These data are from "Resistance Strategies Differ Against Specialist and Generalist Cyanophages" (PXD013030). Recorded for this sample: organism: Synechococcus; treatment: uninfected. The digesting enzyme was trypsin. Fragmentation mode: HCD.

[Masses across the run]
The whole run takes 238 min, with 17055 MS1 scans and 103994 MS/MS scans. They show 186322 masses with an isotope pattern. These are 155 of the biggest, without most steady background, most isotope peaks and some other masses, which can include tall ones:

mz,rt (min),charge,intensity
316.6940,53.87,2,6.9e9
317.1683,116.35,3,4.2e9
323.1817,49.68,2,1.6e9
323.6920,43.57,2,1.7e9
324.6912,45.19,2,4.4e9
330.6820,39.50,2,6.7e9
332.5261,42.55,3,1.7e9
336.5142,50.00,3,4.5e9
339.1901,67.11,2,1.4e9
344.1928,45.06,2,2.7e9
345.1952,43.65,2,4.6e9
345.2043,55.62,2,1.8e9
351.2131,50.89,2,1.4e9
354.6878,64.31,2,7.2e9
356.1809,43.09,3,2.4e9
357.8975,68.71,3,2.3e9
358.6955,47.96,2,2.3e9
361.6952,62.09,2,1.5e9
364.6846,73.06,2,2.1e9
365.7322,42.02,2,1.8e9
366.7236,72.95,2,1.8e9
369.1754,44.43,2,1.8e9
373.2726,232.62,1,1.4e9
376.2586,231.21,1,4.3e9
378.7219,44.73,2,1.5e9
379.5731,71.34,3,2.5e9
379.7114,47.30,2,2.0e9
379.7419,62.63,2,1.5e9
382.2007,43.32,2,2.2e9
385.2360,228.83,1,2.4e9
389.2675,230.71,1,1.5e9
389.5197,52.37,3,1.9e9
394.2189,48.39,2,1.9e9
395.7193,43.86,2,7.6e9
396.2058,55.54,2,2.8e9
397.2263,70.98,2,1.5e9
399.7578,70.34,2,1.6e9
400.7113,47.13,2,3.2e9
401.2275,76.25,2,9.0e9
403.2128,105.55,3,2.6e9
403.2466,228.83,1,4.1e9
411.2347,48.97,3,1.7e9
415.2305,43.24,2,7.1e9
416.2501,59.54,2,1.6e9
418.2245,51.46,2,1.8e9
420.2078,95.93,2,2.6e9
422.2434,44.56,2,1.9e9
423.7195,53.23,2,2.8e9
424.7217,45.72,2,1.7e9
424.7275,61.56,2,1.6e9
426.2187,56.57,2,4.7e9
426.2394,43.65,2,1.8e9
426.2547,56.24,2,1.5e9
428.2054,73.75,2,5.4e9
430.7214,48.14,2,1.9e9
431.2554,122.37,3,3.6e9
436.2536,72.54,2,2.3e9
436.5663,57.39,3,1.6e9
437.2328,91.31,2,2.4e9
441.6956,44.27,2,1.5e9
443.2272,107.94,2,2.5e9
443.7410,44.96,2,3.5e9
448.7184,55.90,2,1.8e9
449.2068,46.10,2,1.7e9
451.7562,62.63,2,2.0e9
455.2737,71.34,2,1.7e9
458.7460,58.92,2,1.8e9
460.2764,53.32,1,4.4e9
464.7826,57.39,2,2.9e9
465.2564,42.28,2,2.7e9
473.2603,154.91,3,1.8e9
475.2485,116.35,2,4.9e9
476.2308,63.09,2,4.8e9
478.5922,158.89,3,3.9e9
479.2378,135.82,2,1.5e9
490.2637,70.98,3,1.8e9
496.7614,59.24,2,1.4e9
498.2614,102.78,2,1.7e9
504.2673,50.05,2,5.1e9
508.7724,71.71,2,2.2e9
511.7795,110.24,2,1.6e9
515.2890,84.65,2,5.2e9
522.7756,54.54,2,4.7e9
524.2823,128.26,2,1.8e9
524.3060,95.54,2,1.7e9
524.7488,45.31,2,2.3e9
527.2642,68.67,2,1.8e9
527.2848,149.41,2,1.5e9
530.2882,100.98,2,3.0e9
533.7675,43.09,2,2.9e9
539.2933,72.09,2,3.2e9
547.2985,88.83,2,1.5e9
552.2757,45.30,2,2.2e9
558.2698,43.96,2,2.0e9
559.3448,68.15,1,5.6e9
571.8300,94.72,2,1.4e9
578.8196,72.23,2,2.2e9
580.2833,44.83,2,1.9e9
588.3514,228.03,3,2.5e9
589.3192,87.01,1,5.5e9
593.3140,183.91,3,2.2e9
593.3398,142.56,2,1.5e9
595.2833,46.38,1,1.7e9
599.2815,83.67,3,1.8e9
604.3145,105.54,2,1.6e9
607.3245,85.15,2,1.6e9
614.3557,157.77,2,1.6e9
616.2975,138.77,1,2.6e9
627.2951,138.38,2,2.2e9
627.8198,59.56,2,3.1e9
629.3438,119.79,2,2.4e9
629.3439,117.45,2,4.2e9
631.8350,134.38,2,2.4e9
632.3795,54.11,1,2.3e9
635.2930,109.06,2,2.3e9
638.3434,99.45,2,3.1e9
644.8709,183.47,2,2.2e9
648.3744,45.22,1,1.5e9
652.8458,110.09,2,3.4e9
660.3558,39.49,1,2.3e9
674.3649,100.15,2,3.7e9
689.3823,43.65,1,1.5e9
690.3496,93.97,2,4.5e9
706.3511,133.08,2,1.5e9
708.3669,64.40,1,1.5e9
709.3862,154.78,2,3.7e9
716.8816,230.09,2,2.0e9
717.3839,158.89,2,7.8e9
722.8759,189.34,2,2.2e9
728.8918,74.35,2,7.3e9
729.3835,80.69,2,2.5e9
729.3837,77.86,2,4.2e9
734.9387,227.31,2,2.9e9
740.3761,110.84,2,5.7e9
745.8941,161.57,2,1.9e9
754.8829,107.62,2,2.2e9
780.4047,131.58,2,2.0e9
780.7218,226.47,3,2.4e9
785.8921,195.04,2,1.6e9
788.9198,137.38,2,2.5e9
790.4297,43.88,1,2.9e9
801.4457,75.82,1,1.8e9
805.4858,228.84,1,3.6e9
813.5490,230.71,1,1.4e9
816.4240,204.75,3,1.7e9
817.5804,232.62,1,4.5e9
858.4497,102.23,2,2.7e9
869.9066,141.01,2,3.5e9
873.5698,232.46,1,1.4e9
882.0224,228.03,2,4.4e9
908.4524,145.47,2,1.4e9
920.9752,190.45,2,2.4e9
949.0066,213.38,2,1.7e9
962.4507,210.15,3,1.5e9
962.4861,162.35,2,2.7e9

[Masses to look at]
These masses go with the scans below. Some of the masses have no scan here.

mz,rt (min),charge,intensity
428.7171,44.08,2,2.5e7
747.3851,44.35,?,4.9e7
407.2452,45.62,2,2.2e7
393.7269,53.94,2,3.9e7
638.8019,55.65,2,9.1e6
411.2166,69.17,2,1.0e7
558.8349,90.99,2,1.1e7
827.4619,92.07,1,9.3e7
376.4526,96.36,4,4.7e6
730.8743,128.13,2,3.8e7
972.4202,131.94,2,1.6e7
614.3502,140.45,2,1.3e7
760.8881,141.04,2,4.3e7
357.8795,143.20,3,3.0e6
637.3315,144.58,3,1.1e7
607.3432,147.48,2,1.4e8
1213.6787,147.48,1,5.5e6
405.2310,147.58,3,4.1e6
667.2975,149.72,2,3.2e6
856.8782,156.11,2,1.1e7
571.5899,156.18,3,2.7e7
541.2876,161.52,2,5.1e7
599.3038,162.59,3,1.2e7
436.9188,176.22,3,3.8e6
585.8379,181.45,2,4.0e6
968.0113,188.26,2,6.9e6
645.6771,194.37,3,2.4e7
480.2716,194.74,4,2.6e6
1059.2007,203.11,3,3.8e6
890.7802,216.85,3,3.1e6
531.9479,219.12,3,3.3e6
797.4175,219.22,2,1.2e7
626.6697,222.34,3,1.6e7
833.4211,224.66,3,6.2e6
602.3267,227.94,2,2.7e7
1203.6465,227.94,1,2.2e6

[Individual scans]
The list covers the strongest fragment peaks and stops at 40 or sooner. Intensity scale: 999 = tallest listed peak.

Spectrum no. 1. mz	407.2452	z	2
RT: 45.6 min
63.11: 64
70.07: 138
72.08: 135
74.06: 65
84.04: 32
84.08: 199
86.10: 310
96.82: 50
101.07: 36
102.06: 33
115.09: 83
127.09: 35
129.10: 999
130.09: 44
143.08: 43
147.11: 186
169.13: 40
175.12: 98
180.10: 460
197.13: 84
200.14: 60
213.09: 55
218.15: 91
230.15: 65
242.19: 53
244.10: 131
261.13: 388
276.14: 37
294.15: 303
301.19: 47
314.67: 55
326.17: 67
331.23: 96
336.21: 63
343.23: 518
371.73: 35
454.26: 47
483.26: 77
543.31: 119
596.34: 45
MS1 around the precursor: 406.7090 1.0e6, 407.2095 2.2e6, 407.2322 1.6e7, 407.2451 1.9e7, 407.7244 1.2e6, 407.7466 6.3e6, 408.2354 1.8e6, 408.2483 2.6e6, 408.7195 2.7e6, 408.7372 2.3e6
Plausible peptides:
1. AAKPDIKA [80%]
Peak identities: 70.07 = imm(P); 84.08 = imm(K-NH3); 86.10 = imm(L/I); 115.09 = a2+; 143.08 = b2+; 200.14 = y2-H2O+; 218.15 = y2+; 326.17 = PDI internal; 331.23 = y3+; 336.21 = y6++; 371.73 = y7++; 454.26 = KPDI internal; 483.26 = b5+; 543.31 = y5+; 596.34 = b6+

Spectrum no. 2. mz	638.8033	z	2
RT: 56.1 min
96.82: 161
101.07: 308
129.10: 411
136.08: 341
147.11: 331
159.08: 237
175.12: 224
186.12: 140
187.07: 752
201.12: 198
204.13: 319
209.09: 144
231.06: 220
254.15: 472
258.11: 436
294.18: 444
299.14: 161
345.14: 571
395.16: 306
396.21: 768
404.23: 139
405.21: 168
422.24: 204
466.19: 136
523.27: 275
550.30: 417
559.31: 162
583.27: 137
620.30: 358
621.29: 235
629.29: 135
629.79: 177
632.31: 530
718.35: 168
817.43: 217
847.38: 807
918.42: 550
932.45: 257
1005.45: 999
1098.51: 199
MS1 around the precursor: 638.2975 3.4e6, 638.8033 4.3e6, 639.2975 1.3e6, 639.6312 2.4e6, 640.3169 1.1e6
Plausible peptides:
1. GTISAGNDEEVGK [99%]
Peak identities: 129.10 = y1-H2O+; 147.11 = y1+; 159.08 = b2+; 186.12 = y2-H2O+; 204.13 = y2+; 254.15 = b3-H2O+; 847.38 = y8+; 918.42 = y9+; 1005.45 = y10+

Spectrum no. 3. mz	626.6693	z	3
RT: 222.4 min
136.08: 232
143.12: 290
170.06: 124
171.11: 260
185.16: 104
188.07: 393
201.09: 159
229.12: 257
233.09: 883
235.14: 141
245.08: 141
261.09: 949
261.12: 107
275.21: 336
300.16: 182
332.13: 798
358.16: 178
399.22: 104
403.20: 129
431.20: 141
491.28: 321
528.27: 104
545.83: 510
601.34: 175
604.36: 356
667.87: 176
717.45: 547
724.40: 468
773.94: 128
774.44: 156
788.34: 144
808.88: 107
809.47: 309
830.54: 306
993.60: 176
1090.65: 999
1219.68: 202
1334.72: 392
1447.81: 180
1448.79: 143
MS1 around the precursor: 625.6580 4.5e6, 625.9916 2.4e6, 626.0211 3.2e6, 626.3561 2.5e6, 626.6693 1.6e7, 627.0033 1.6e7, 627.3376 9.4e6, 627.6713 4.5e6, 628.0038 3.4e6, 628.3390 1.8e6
Plausible peptides:
1. MEAVLDEPYILLTDKK [99%]
Peak identities: 136.08 = imm(Y); 143.12 = AV-CO internal; 171.11 = AV internal; 201.09 = EA internal; 229.12 = LD internal; 233.09 = a2+; 245.08 = DE internal; 261.09 = b2+; 261.12 = PY internal; 275.21 = y2+; 300.16 = EAV internal; 332.13 = b3+; 358.16 = LDE internal; 399.22 = AVLD internal; 403.20 = a4+; 431.20 = b4+; 491.28 = y4+; 545.83 = y9++; 601.34 = y10-H2O++; 604.36 = y5+; 667.87 = y11++; 717.45 = y6+; 724.40 = y12++; 773.94 = y13++; 774.44 = y13++ 13C; 788.34 = b7+; 830.54 = y7+; 993.60 = y8+; 1090.65 = y9+; 1219.68 = y10+; 1334.72 = y11+; 1447.81 = y12+

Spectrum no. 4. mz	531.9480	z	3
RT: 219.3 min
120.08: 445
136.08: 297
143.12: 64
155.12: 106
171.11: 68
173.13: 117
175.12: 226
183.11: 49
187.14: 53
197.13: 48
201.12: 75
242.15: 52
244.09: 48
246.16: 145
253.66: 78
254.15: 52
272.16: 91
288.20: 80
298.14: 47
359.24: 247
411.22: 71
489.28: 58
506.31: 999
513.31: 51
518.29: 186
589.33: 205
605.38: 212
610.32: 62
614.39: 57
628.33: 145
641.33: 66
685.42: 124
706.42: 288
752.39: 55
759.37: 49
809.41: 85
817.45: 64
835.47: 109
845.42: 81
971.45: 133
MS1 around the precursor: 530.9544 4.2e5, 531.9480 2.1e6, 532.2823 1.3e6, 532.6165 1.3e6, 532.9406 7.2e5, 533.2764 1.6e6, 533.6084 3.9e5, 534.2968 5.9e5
Plausible peptides:
1. LGTLQDMETVFLAR [99%]
Peak identities: 120.08 = imm(F); 143.12 = a2+; 171.11 = b2+; 173.13 = TV-CO internal; 175.12 = y1+; 183.11 = TV-H2O internal; 201.12 = TV internal; 242.15 = LQ internal; 244.09 = QD internal; 246.16 = y2+; 253.66 = y4++; 254.15 = b3-H2O+; 272.16 = b3+; 359.24 = y3+; 489.28 = y4-NH3+; 506.31 = y4+; 513.31 = b5+; 605.38 = y5+; 610.32 = b6-H2O+; 628.33 = b6+; 706.42 = y6+; 759.37 = b7+; 817.45 = y7-H2O+; 835.47 = y7+; 971.45 = b9-H2O+

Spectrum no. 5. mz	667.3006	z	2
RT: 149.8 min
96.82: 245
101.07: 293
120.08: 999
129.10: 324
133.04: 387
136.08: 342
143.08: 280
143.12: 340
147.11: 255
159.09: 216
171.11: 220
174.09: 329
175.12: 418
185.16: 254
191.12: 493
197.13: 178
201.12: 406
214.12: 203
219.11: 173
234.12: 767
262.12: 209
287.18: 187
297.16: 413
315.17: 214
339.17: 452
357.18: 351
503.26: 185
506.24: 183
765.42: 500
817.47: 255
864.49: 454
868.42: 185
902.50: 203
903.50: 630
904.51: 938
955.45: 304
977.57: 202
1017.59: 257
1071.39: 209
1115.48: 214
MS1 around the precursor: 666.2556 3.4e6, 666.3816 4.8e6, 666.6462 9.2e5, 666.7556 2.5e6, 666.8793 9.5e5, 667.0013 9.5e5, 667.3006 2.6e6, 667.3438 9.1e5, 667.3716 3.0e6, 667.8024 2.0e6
Plausible peptides:
1. AFC[Carbamidomethyl]SGSYWDLK [90%]
Peak identities: 120.08 = imm(F); 129.10 = y1-H2O+; 133.04 = imm(C(cam)); 136.08 = imm(Y); 147.11 = y1+; 159.09 = imm(W); 191.12 = a2+; 219.11 = b2+; 868.42 = y7+; 955.45 = y8+; 1115.48 = y9+
Further peaks fit a co-eluting peptide: EVQIVTTAMTLK (2+), giving 357.18 = b3+; 765.42 = y7+; 864.49 = y8+; 977.57 = y9+

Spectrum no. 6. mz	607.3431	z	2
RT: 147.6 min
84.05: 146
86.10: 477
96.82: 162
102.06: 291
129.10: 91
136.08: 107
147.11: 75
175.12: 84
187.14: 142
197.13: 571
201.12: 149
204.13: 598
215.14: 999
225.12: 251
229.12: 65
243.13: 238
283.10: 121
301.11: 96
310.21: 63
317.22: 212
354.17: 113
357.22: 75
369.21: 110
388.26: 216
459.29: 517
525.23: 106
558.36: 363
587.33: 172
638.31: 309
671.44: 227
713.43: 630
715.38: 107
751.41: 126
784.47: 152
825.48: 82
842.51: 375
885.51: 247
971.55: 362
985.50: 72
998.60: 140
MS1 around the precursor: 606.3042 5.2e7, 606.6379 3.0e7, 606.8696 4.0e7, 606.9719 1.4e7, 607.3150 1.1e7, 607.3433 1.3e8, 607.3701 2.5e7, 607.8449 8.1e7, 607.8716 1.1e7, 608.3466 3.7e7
Plausible peptides:
1. ELEGNLVAAIGK [99%]
Peak identities: 84.05 = imm(E-H2O); 86.10 = imm(L/I); 102.06 = a1+; 129.10 = y1-H2O+; 147.11 = y1+; 204.13 = y2+; 215.14 = a2+; 225.12 = b2-H2O+; 243.13 = b2+; 283.10 = EGN-H2O internal; 301.11 = EGN internal; 317.22 = y3+; 354.17 = b3-H2O+; 388.26 = y4+; 459.29 = y5+; 525.23 = b5-H2O+; 558.36 = y6+; 638.31 = b6-H2O+; 671.44 = y7+; 825.48 = y9-NH3+; 842.51 = y9+; 971.55 = y10+

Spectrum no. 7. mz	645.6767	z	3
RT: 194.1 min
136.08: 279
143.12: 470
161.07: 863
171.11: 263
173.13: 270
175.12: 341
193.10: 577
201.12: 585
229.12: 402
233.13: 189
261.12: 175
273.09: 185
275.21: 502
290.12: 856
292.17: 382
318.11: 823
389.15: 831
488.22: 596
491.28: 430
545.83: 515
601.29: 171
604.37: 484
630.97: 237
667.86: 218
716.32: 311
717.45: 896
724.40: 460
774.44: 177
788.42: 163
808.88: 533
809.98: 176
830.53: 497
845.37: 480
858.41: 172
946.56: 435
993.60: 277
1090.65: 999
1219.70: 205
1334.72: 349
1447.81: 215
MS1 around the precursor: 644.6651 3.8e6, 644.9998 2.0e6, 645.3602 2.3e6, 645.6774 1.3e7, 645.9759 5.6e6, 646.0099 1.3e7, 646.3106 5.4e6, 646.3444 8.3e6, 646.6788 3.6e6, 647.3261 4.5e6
Plausible peptides:
1. [Carbamidomethyl]-MEAVLDEPYILLTDKK [50%]
2. M[Carbamidomethyl]EAVLDEPYILLTDKK [20%]
3. ME[Carbamidomethyl]AVLDEPYILLTDKK [5%]
Peak identities, assuming the first: 136.08 = imm(Y); 143.12 = AV-CO internal; 161.07 = a1+; 171.11 = AV internal; 201.12 = LD-CO internal; 229.12 = LD internal; 233.13 = PY-CO internal; 261.12 = PY internal; 275.21 = y2+; 290.12 = a2+; 318.11 = b2+; 389.15 = b3+; 488.22 = b4+; 491.28 = y4+; 545.83 = y9++; 604.37 = y5+; 667.86 = y11++; 716.32 = b6+; 717.45 = y6+; 724.40 = y12++; 830.53 = y7+; 845.37 = b7+; 993.60 = y8+; 1090.65 = y9+; 1219.70 = y10+; 1334.72 = y11+; 1447.81 = y12+

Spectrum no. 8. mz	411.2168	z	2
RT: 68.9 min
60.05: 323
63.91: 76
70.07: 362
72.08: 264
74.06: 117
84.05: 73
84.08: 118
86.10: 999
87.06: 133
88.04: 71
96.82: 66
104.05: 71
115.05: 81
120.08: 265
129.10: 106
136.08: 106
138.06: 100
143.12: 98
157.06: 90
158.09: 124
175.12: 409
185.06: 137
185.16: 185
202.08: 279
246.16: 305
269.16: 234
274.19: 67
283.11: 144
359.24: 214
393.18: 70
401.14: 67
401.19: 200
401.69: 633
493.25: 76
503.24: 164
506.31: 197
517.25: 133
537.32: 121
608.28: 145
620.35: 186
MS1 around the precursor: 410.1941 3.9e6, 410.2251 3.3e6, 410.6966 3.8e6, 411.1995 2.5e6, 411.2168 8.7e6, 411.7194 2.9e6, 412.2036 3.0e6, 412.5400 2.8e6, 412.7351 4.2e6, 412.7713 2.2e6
Plausible peptides:
1. SNNFLAR [99%]
Peak identities: 60.05 = a1+; 86.10 = imm(L/I); 87.06 = imm(N); 120.08 = imm(F); 158.09 = y1-NH3+; 175.12 = y1+; 185.06 = b2-NH3+; 202.08 = b2+; 246.16 = y2+; 359.24 = y3+; 506.31 = y4+; 620.35 = y5+

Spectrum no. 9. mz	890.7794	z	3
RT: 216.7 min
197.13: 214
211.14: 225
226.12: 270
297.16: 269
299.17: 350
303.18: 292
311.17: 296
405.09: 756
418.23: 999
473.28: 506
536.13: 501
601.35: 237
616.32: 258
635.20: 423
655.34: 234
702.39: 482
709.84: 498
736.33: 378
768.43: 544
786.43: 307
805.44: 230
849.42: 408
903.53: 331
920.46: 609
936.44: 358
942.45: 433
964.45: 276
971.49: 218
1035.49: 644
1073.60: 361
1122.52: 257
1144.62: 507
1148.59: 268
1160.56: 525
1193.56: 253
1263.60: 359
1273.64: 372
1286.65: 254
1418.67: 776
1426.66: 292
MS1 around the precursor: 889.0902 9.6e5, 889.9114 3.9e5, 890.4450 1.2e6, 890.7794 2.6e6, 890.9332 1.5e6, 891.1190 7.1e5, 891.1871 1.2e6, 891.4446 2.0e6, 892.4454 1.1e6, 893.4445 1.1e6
Plausible peptides:
1. SLGTSVAGIPVNFYDLDAM[Oxidation]TQGLQR at M+1 [99%]
Peak identities: 299.17 = QGL internal; 303.18 = y2+; 311.17 = PVN internal; 473.28 = y4+; 601.35 = y5+; 616.32 = b7+; 655.34 = b8-H2O+; 702.39 = y6+; 736.33 = PVNFYD internal; 768.43 = b9-H2O+; 786.43 = b9+; 849.42 = y7+; 920.46 = y8+; 942.45 = y16++; 971.49 = y9-CH4SO+; 1035.49 = y9+; 1148.59 = y10+; 1263.60 = y11+; 1426.66 = y12+

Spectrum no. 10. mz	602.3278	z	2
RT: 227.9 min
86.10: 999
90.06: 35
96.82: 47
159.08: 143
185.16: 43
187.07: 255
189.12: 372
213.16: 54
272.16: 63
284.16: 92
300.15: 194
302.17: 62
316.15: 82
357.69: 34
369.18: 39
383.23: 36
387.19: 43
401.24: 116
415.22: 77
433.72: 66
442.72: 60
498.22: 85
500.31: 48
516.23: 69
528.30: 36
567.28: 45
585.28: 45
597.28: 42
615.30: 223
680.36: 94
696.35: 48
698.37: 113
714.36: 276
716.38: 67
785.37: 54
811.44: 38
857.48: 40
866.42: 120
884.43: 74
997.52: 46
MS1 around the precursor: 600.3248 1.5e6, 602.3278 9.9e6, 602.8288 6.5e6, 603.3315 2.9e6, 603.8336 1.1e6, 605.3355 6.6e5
Plausible peptides:
1. DAISEVVSTLVA [99%]
Peak identities: 86.10 = imm(L/I); 90.06 = y1+; 159.08 = a2+; 185.16 = LV-CO internal; 187.07 = b2+; 189.12 = y2+; 213.16 = LV internal; 272.16 = a3+; 284.16 = STL-H2O internal; 300.15 = b3+; 302.17 = STL internal; 316.15 = SEV internal; 369.18 = b4-H2O+; 387.19 = b4+; 401.24 = VSTL internal; 415.22 = SEVV internal; 498.22 = b5-H2O+; 516.23 = b5+; 597.28 = b6-H2O+; 615.30 = b6+; 696.35 = b7-H2O+; 714.36 = b7+; 884.43 = b9-H2O+; 997.52 = b10-H2O+

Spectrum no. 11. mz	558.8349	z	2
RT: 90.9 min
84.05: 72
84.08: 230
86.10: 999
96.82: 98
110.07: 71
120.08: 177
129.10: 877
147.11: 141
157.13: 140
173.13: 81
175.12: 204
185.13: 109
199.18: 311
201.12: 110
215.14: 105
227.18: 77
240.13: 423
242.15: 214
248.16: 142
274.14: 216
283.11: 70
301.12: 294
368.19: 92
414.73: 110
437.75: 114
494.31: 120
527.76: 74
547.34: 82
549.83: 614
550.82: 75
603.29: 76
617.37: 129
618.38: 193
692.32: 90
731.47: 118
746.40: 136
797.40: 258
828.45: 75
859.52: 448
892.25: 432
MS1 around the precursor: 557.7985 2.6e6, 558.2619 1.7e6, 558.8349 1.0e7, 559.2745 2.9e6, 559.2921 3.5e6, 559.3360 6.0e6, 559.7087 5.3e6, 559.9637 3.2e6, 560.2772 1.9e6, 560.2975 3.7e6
Plausible peptides:
1. EKGALASLVTK [99%]
Peak identities: 84.05 = imm(E-H2O); 84.08 = imm(K-NH3); 86.10 = imm(L/I); 129.10 = y1-H2O+; 147.11 = y1+; 157.13 = AL-CO internal; 173.13 = SL-CO internal; 185.13 = AL internal; 201.12 = SL internal; 240.13 = b2-H2O+; 242.15 = GAL internal; 248.16 = y2+; 368.19 = b4-H2O+; 494.31 = y10++; 547.34 = y5+; 549.83 = precursor-H2O++; 618.38 = y6+; 859.52 = y9+

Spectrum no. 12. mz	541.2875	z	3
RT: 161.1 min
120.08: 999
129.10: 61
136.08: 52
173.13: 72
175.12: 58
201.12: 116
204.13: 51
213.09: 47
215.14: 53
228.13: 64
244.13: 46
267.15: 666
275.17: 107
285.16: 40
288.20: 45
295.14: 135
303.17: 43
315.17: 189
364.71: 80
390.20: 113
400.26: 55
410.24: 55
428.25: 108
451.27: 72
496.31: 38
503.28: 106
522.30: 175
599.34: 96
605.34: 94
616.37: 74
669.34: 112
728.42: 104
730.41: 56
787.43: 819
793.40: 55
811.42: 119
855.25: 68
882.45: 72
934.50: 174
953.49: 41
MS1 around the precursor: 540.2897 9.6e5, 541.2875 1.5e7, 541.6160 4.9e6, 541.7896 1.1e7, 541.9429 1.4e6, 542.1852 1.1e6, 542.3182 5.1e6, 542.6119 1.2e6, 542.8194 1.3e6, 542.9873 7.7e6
Plausible peptides: unknown

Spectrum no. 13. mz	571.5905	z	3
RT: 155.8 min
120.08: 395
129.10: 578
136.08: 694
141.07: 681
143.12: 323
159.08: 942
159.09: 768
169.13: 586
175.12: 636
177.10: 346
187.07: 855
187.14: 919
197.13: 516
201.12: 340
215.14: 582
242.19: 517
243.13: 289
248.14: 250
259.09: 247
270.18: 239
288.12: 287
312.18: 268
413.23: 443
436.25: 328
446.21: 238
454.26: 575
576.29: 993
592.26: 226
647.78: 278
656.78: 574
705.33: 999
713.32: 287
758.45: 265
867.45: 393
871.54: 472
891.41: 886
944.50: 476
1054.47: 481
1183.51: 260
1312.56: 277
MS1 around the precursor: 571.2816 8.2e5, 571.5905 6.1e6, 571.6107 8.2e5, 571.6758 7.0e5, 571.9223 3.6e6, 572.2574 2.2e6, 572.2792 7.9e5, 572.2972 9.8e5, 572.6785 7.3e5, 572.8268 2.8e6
Plausible peptides:
1. GETLEEYWEYTHR [99%]
Peak identities: 136.08 = imm(Y); 159.08 = a2+; 159.09 = imm(W); 175.12 = y1+; 187.07 = b2+; 187.14 = TL-CO internal; 197.13 = TL-H2O internal; 215.14 = TL internal; 243.13 = LE internal; 259.09 = EE internal; 288.12 = b3+; 312.18 = y2+; 413.23 = y3+; 446.21 = y6++; 576.29 = y4+; 592.26 = y8++; 647.78 = y9-H2O++; 656.78 = y9++; 705.33 = y5+; 713.32 = y10++; 891.41 = y6+; 1054.47 = y7+; 1183.51 = y8+; 1312.56 = y9+

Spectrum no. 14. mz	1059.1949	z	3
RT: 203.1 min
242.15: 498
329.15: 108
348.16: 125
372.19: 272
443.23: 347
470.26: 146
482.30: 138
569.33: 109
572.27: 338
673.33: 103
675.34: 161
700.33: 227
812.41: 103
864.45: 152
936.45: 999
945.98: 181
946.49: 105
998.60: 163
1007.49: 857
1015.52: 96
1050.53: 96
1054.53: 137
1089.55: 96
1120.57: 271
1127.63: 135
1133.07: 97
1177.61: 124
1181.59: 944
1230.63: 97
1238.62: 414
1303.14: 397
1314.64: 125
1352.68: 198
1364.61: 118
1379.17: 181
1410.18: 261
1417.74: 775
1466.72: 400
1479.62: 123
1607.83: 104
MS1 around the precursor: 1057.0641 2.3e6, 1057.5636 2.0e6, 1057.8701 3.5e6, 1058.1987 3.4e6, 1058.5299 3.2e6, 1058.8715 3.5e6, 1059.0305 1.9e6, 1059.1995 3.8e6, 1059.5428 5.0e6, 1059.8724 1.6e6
Plausible peptides:
1. IQLDVENPSASEGILEASGEAQRFPVGFGR at M+2 [90%]
Peak identities: 242.15 = b2+; 329.15 = EAQ internal; 470.26 = b4+; 569.33 = b5+; 812.41 = b7+; 1089.55 = y21++; 1133.07 = y22++; 1181.59 = y23++; 1238.62 = y24++; 1303.14 = y25++; 1352.68 = y26++; 1410.18 = y27++; 1466.72 = y28++

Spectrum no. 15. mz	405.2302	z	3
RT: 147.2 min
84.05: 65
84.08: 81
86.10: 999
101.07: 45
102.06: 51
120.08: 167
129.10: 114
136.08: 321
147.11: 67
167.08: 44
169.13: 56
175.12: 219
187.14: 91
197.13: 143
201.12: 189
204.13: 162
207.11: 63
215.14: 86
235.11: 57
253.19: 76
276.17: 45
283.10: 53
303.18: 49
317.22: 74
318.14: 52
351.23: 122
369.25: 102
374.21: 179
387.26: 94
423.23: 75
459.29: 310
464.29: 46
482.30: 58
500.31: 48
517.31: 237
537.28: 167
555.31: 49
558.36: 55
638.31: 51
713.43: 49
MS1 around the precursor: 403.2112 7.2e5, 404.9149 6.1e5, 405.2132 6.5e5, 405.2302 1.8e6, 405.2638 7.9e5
The same neutral mass as scan 6, in a different charge state and at about the same time. Shared peaks include scan 6's y1+, y2+, y5+ and y6+.
Plausible peptides:
1. ELEGNLVAAIGK [90%]
Peak identities: 84.05 = imm(E-H2O); 84.08 = imm(K-NH3); 86.10 = imm(L/I); 102.06 = a1+; 129.10 = y1-H2O+; 147.11 = y1+; 204.13 = y2+; 215.14 = a2+; 459.29 = y5+; 558.36 = y6+

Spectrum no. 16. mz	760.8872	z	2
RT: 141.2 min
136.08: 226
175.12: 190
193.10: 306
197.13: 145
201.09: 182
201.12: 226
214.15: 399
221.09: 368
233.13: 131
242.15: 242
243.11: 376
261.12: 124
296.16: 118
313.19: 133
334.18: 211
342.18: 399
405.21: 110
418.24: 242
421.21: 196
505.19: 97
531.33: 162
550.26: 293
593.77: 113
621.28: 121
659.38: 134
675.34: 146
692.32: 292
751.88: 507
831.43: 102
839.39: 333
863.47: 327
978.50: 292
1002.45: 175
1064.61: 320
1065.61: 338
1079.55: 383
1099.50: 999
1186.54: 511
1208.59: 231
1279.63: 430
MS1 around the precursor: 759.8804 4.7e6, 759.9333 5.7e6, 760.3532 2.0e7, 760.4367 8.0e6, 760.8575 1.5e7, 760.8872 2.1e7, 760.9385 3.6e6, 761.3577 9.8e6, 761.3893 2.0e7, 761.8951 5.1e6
Plausible peptides:
1. QLAETDGFQLGSVR [99%]
Peak identities: 175.12 = y1+; 214.15 = a2+; 242.15 = b2+; 296.16 = b3-NH3+; 313.19 = b3+; 418.24 = y4+; 531.33 = y5+; 659.38 = y6+; 751.88 = precursor-H2O++; 863.47 = y8+; 978.50 = y9+; 1079.55 = y10+; 1208.59 = y11+; 1279.63 = y12+
Further peaks fit a co-eluting peptide: GYISPYFATDTER (2+), giving 221.09 = b2+; 334.18 = b3+; 405.21 = y3+; 421.21 = b4+; 621.28 = y5+; 692.32 = y6+; 839.39 = y7+; 1002.45 = y8+; 1099.50 = y9+; 1186.54 = y10+

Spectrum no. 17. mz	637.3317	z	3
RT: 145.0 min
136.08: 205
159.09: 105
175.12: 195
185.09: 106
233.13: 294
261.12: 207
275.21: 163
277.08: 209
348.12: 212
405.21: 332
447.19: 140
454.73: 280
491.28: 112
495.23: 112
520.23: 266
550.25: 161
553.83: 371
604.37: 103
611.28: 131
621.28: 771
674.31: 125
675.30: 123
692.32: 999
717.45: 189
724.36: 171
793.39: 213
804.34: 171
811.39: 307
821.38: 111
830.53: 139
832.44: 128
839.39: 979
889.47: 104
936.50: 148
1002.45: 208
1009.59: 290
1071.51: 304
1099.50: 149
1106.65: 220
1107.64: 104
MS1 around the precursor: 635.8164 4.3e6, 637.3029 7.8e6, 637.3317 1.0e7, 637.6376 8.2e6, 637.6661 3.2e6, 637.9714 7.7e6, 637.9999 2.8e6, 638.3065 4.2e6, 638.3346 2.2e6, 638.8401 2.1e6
Against scan 3, this peptide measures about 31.99 Da heavier. The peaks in common include that scan's y2+, y4+, y5+, y6+ and y7+.
Plausible peptides:
1. M[Oxidation]EAVLDEP[Oxidation]YILLTDKK [60%]
Peak identities: 136.08 = imm(Y); 275.21 = y2+; 277.08 = b2+; 348.12 = b3+; 447.19 = b4+; 491.28 = y4+; 553.83 = y9++; 604.37 = y5+; 675.30 = b6+; 717.45 = y6+; 804.34 = b7+; 830.53 = y7+; 1106.65 = y9+

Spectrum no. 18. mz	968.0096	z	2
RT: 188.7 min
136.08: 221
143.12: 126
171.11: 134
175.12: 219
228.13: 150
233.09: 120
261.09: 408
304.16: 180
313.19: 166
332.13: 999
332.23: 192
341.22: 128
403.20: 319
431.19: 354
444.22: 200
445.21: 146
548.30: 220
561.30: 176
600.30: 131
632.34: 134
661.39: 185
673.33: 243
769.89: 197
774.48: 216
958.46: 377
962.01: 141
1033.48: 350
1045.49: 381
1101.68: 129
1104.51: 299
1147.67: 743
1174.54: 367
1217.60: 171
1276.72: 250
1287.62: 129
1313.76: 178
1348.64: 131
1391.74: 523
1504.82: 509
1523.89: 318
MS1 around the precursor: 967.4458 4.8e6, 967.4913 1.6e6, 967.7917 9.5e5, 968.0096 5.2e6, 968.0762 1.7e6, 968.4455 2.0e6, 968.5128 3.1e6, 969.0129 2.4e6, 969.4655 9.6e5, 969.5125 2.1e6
Compared with scan 3, this peptide measures about 57.02 Da heavier. The peaks in common include that scan's b2+, b3+ and b4+. Shifted by that mass: scan 3's y2+ to 332.23, y4+ to 548.30, y5+ to 661.39, y6+ to 774.48, y9+ to 1147.67.
Plausible peptides:
1. MEAVLDEPYILLTDK[Carbamidomethyl]K [70%]
Peak identities: 136.08 = imm(Y); 143.12 = AV-CO internal; 171.11 = AV internal; 233.09 = a2+; 261.09 = b2+; 332.13 = b3+; 332.23 = y2+; 403.20 = a4+; 431.19 = b4+; 548.30 = y4+; 661.39 = y5+; 774.48 = y6+; 1147.67 = y9+; 1276.72 = y10+; 1391.74 = y11+; 1504.82 = y12+

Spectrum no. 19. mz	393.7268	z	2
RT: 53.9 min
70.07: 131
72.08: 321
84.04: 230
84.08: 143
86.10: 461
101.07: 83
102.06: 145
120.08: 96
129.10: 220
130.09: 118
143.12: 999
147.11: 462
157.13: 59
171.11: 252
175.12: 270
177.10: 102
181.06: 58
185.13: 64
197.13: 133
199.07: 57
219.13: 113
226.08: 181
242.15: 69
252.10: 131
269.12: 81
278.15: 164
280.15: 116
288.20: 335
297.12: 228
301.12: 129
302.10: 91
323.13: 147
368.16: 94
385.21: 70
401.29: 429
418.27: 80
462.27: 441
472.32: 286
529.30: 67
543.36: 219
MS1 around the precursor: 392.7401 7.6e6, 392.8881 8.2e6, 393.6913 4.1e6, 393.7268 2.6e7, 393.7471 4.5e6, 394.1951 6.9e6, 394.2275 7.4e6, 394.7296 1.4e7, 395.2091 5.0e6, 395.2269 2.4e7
Plausible peptides:
1. ENAAIIR [99%]
Peak identities: 84.04 = imm(E-H2O); 86.10 = imm(L/I); 102.06 = a1+; 175.12 = y1+; 226.08 = b2-H2O+; 288.20 = y2+; 297.12 = b3-H2O+; 368.16 = b4-H2O+; 385.21 = precursor-NH3++; 401.29 = y3+; 472.32 = y4+; 543.36 = y5+

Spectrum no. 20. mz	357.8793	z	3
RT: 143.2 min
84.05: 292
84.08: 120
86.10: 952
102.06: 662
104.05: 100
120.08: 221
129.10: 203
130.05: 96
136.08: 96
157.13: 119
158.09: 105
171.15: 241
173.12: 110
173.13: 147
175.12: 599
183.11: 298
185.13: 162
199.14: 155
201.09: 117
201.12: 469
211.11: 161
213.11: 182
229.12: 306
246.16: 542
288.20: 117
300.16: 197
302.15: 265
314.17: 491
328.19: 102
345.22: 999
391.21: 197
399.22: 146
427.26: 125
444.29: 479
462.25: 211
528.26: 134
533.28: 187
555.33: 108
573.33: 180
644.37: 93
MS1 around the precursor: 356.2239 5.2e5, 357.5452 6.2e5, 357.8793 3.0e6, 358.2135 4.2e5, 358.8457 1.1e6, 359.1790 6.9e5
Plausible peptides:
1. VVDLAEVVAR at M+1 [99%]
Peak identities: 84.05 = imm(E-H2O); 86.10 = imm(L/I); 102.06 = imm(E); 157.13 = LA-CO internal; 158.09 = y1-NH3+; 171.15 = a2+; 173.12 = y3++; 175.12 = y1+; 185.13 = LA internal; 199.14 = b2+; 201.09 = AE internal; 246.16 = y2+; 300.16 = DLA internal; 314.17 = b3+; 328.19 = VDL internal; 345.22 = y3+; 427.26 = b4+; 444.29 = y4+; 555.33 = y5-H2O+; 573.33 = y5+; 644.37 = y6+

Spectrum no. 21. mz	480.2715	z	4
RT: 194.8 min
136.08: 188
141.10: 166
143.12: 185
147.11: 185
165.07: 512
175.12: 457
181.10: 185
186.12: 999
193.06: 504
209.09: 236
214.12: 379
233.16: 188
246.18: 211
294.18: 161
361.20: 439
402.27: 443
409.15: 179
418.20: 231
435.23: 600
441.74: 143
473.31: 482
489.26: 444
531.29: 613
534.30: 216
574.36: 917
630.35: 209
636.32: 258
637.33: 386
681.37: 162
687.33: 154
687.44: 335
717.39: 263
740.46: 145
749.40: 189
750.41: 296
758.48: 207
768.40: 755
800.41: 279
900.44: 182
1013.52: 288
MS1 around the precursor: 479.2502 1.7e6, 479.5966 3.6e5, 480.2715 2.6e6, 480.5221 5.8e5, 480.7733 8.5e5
Plausible peptides:
1. NVGIGKDDTLFALTAGVVK [99%]
Peak identities: 147.11 = y1+; 186.12 = a2+; 214.12 = b2+; 246.18 = y2+; 402.27 = y4+; 473.31 = y5+; 574.36 = y6+; 687.44 = y7+; 740.46 = y8-H2O+; 758.48 = y8+; 900.44 = b9+; 1013.52 = b10+

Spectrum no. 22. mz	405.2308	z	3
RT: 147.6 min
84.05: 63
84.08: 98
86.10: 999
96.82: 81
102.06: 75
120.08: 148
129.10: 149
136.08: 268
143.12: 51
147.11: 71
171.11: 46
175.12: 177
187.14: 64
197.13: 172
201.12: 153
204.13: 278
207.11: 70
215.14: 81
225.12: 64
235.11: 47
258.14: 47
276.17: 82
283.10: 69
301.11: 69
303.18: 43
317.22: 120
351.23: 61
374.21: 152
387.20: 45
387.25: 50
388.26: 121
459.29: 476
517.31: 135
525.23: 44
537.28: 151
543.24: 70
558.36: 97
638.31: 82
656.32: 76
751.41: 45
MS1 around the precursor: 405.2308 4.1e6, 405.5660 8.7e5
The same neutral mass as scan 6, at another charge and at about the same time. Recurring here: scan 6's y1+, y2+, y3+, y4+, y5+ and y6+.
Plausible peptides:
1. ELEGNLVAAIGK [99%]
Peak identities: 84.05 = imm(E-H2O); 84.08 = imm(K-NH3); 86.10 = imm(L/I); 102.06 = a1+; 129.10 = y1-H2O+; 143.12 = VA-CO internal; 147.11 = y1+; 171.11 = VA internal; 204.13 = y2+; 215.14 = a2+; 225.12 = b2-H2O+; 283.10 = EGN-H2O internal; 301.11 = EGN internal; 317.22 = y3+; 388.26 = y4+; 459.29 = y5+; 525.23 = b5-H2O+; 543.24 = b5+; 558.36 = y6+; 638.31 = b6-H2O+; 656.32 = b6+

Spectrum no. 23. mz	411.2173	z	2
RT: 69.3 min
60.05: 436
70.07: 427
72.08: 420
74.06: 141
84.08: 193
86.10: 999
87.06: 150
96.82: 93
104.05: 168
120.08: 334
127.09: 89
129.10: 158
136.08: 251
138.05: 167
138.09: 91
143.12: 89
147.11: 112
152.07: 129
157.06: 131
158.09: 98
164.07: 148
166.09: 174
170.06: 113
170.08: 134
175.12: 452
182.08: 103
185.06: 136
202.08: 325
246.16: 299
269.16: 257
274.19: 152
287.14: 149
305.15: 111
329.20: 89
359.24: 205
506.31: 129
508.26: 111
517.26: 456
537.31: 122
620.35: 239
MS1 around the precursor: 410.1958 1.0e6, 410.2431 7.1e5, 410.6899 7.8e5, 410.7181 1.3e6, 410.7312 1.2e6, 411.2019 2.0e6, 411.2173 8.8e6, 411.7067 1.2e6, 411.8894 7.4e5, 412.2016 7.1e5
The same precursor as scan 8 and at about the same time. Shared peaks include scan 8's b2+, y1+, y2+, y3+, y4+ and y5+.
Plausible peptides:
1. SNNFLAR [99%]
Peak identities: 60.05 = a1+; 86.10 = imm(L/I); 87.06 = imm(N); 120.08 = imm(F); 158.09 = y1-NH3+; 175.12 = y1+; 185.06 = b2-NH3+; 202.08 = b2+; 246.16 = y2+; 359.24 = y3+; 506.31 = y4+; 620.35 = y5+

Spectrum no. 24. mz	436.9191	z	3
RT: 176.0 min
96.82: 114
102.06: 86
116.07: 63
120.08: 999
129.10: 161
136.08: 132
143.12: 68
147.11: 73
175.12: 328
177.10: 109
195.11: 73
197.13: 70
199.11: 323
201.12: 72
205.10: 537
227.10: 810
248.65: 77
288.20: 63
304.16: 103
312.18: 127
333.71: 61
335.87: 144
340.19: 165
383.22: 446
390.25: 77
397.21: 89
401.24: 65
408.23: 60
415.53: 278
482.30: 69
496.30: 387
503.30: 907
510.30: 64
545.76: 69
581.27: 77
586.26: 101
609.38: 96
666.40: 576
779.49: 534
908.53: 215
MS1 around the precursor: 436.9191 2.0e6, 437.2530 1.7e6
Plausible peptides:
1. FGVPEIGLLAHR [99%]
Peak identities: 102.06 = imm(E); 120.08 = imm(F); 175.12 = y1+; 177.10 = a2+; 197.13 = VP internal; 199.11 = PE-CO internal; 205.10 = b2+; 227.10 = PE internal; 248.65 = y4++; 304.16 = b3+; 312.18 = y2+; 333.71 = y6++; 335.87 = y9+++; 340.19 = PEI internal; 383.22 = y3+; 390.25 = y7++; 397.21 = PEIG internal; 496.30 = y4+; 503.30 = y9++; 609.38 = y5+; 666.40 = y6+; 779.49 = y7+; 908.53 = y8+

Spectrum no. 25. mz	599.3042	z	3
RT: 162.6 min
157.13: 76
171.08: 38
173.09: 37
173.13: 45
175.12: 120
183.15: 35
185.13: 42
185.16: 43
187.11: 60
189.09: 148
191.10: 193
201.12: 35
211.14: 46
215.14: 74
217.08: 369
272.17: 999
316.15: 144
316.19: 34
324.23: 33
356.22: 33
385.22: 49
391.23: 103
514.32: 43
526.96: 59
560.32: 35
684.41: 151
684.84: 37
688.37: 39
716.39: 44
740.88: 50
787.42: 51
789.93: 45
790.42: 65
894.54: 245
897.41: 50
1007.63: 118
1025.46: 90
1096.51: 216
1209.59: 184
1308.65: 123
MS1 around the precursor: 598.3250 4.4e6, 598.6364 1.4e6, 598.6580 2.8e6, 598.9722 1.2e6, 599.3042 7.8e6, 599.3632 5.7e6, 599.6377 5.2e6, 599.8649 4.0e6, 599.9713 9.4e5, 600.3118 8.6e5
Plausible peptides:
1. SEVLAQYYADLRDPR [90%]
Peak identities: 157.13 = LA-CO internal; 175.12 = y1+; 185.13 = LA internal; 189.09 = a2+; 217.08 = b2+; 272.17 = y2+; 316.15 = b3+; 385.22 = DLR internal; 740.88 = y12++; 790.42 = y13++

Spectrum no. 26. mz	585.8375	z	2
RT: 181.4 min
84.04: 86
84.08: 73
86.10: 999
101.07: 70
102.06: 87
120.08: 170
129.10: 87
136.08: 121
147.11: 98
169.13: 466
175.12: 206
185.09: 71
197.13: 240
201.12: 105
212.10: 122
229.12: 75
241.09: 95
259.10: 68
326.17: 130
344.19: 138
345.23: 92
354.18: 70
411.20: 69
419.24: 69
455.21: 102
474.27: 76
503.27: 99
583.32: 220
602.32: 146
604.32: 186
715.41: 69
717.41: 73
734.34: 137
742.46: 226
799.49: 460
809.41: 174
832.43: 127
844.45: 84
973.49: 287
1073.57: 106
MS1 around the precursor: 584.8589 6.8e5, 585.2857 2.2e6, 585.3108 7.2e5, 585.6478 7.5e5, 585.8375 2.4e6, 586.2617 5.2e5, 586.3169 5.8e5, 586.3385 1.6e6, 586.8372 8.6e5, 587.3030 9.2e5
Plausible peptides:
1. GGSGLGPLLMIR [90%]
Peak identities: 86.10 = imm(L/I); 175.12 = y1+; 241.09 = b4-H2O+; 259.10 = b4+; 354.18 = b5-H2O+; 411.20 = b6-H2O+; 419.24 = y3+; 742.46 = y6+; 799.49 = y7+

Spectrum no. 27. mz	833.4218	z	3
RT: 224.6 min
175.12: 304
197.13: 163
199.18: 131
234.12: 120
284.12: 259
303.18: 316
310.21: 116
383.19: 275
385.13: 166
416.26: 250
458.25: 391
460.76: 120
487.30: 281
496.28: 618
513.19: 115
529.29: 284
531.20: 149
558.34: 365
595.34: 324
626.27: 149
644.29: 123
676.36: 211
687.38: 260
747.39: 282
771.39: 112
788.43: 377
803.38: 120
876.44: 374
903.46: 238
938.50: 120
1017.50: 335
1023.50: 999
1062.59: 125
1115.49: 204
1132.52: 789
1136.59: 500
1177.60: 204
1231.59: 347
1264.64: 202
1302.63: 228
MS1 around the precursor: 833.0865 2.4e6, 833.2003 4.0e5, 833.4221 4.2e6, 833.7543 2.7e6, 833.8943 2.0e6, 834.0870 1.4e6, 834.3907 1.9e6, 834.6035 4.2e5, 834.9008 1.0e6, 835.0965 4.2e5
Plausible peptides:
1. DAPVLVLDEATAAVDNDTEAAIQR at M+1 [99%]
Peak identities: 175.12 = y1+; 197.13 = PV internal; 284.12 = b3+; 303.18 = y2+; 310.21 = PVL internal; 383.19 = b4+; 416.26 = y3+; 487.30 = y4+; 496.28 = b5+; 558.34 = y5+; 595.34 = b6+; 687.38 = y6+; 788.43 = y7+; 903.46 = y8+; 1017.50 = y9+; 1115.49 = y10-NH3+; 1132.52 = y10+; 1177.60 = b12-H2O+; 1231.59 = y11+; 1302.63 = y12+

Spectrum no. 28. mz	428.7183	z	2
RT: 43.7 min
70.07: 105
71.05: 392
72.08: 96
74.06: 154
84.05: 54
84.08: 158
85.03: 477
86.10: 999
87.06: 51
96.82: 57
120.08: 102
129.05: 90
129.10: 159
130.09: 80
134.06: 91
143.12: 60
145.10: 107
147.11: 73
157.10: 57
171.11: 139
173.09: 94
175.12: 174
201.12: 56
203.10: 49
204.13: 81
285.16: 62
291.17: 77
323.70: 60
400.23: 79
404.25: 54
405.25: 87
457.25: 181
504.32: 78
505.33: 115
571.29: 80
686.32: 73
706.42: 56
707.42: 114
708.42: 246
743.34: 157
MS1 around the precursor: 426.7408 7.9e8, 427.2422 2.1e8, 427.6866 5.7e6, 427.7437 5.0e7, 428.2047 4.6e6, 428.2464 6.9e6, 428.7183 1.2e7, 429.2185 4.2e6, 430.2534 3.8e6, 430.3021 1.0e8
Plausible peptides:
1. LGN[Deamidated]NGPQR [75%]
2. LGNN[Deamidated]GPQR [20%]
Peak identities, assuming the first: 70.07 = imm(P); 84.05 = imm(Q-NH3); 86.10 = imm(L/I); 87.06 = imm(N); 143.12 = a2+; 171.11 = b2+; 175.12 = y1+; 400.23 = y3+; 457.25 = y4+; 571.29 = y5+; 686.32 = y6+; 743.34 = y7+

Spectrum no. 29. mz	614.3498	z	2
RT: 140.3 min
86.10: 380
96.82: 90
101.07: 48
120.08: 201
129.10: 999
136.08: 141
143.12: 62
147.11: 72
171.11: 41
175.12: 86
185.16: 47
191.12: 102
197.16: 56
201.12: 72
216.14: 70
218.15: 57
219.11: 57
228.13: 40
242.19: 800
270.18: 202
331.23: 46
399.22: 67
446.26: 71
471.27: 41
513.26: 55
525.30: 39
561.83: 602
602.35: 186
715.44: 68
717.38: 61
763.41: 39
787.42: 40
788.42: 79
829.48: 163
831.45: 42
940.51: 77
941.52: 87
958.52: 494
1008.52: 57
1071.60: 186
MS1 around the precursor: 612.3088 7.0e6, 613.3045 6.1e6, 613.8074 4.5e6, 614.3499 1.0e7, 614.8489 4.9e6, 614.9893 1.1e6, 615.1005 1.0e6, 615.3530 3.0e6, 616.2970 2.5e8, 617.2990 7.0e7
Plausible peptides:
1. [Carbamidomethyl]-VLENLGVDLAK [85%]
Peak identities: 86.10 = imm(L/I); 129.10 = a1+; 143.12 = LG-CO internal; 147.11 = y1+; 171.11 = LG internal; 201.12 = y2-NH3+; 218.15 = y2+; 228.13 = NL internal; 242.19 = a2+; 270.18 = b2+; 331.23 = y3+; 399.22 = b3+; 446.26 = y4+; 513.26 = b4+; 602.35 = y6+; 715.44 = y7+; 829.48 = y8+; 940.51 = y9-H2O+; 941.52 = y9-H2O+ 13C; 958.52 = y9+; 1071.60 = y10+

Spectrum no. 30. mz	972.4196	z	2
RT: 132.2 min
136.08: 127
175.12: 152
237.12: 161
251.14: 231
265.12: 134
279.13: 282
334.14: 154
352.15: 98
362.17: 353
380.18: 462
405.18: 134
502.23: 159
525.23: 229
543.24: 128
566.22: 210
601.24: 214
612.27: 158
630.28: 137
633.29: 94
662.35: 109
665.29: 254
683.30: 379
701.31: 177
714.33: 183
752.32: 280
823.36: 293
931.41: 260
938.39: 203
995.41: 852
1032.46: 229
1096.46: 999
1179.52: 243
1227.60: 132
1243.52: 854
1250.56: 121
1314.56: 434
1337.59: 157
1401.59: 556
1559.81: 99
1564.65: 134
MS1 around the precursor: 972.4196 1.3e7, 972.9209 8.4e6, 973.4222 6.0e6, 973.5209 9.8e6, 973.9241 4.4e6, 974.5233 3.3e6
Plausible peptides: unknown

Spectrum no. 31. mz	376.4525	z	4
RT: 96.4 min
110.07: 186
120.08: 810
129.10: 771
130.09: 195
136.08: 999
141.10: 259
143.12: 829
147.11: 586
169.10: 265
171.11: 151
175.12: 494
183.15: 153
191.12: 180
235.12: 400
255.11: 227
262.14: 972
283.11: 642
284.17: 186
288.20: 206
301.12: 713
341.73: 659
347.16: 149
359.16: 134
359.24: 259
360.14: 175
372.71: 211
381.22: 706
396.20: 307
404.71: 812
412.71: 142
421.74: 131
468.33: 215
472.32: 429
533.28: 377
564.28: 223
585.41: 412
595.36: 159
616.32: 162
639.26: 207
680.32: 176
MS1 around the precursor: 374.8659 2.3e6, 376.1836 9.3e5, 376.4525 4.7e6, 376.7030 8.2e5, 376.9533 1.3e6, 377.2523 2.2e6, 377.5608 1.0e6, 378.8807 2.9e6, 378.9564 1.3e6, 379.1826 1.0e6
Plausible peptides:
1. AVGC[Carbamidomethyl]HGLNVTIPHK [85%]
Peak identities: 110.07 = imm(H); 129.10 = y1-H2O+; 130.09 = y1-NH3+; 143.12 = a2+; 147.11 = y1+; 171.11 = b2+; 191.12 = y3++; 284.17 = y2+; 381.22 = y3+; 595.36 = y5+

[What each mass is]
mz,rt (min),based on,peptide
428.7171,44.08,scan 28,LGN[Deamidated]NGPQR (site uncertain)
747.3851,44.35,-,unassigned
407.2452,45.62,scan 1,AAKPDIKA (uncertain)
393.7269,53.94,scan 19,ENAAIIR
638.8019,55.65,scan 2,GTISAGNDEEVGK
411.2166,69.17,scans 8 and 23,SNNFLAR
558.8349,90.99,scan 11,EKGALASLVTK
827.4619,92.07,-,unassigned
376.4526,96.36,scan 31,AVGC[Carbamidomethyl]HGLNVTIPHK
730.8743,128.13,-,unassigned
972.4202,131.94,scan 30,unassigned
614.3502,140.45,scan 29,[Carbamidomethyl]-VLENLGVDLAK
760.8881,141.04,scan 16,QLAETDGFQLGSVR
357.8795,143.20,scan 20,VVDLAEVVAR at M+1
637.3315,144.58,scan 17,M[Oxidation]EAVLDEP[Oxidation]YILLTDKK (uncertain)
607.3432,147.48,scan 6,ELEGNLVAAIGK
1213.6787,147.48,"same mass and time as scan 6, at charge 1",ELEGNLVAAIGK
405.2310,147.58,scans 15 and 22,ELEGNLVAAIGK
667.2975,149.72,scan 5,AFC[Carbamidomethyl]SGSYWDLK
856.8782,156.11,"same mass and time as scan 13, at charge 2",GETLEEYWEYTHR
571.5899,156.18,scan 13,GETLEEYWEYTHR
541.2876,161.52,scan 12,unassigned
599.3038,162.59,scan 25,SEVLAQYYADLRDPR
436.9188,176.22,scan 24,FGVPEIGLLAHR
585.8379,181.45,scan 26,GGSGLGPLLMIR
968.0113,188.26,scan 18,MEAVLDEPYILLTDK[Carbamidomethyl]K (uncertain)
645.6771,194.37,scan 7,[Carbamidomethyl]-MEAVLDEPYILLTDKK (only a guess)
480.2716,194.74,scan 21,NVGIGKDDTLFALTAGVVK
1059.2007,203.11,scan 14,IQLDVENPSASEGILEASGEAQRFPVGFGR at M+2
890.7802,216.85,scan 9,SLGTSVAGIPVNFYDLDAM[Oxidation]TQGLQR at M+1
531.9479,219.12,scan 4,LGTLQDMETVFLAR
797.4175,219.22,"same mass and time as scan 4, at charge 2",LGTLQDMETVFLAR
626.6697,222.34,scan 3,MEAVLDEPYILLTDKK
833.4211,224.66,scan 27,DAPVLVLDEATAAVDNDTEAAIQR at M+1
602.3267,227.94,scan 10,DAISEVVSTLVA
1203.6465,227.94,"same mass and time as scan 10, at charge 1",DAISEVVSTLVA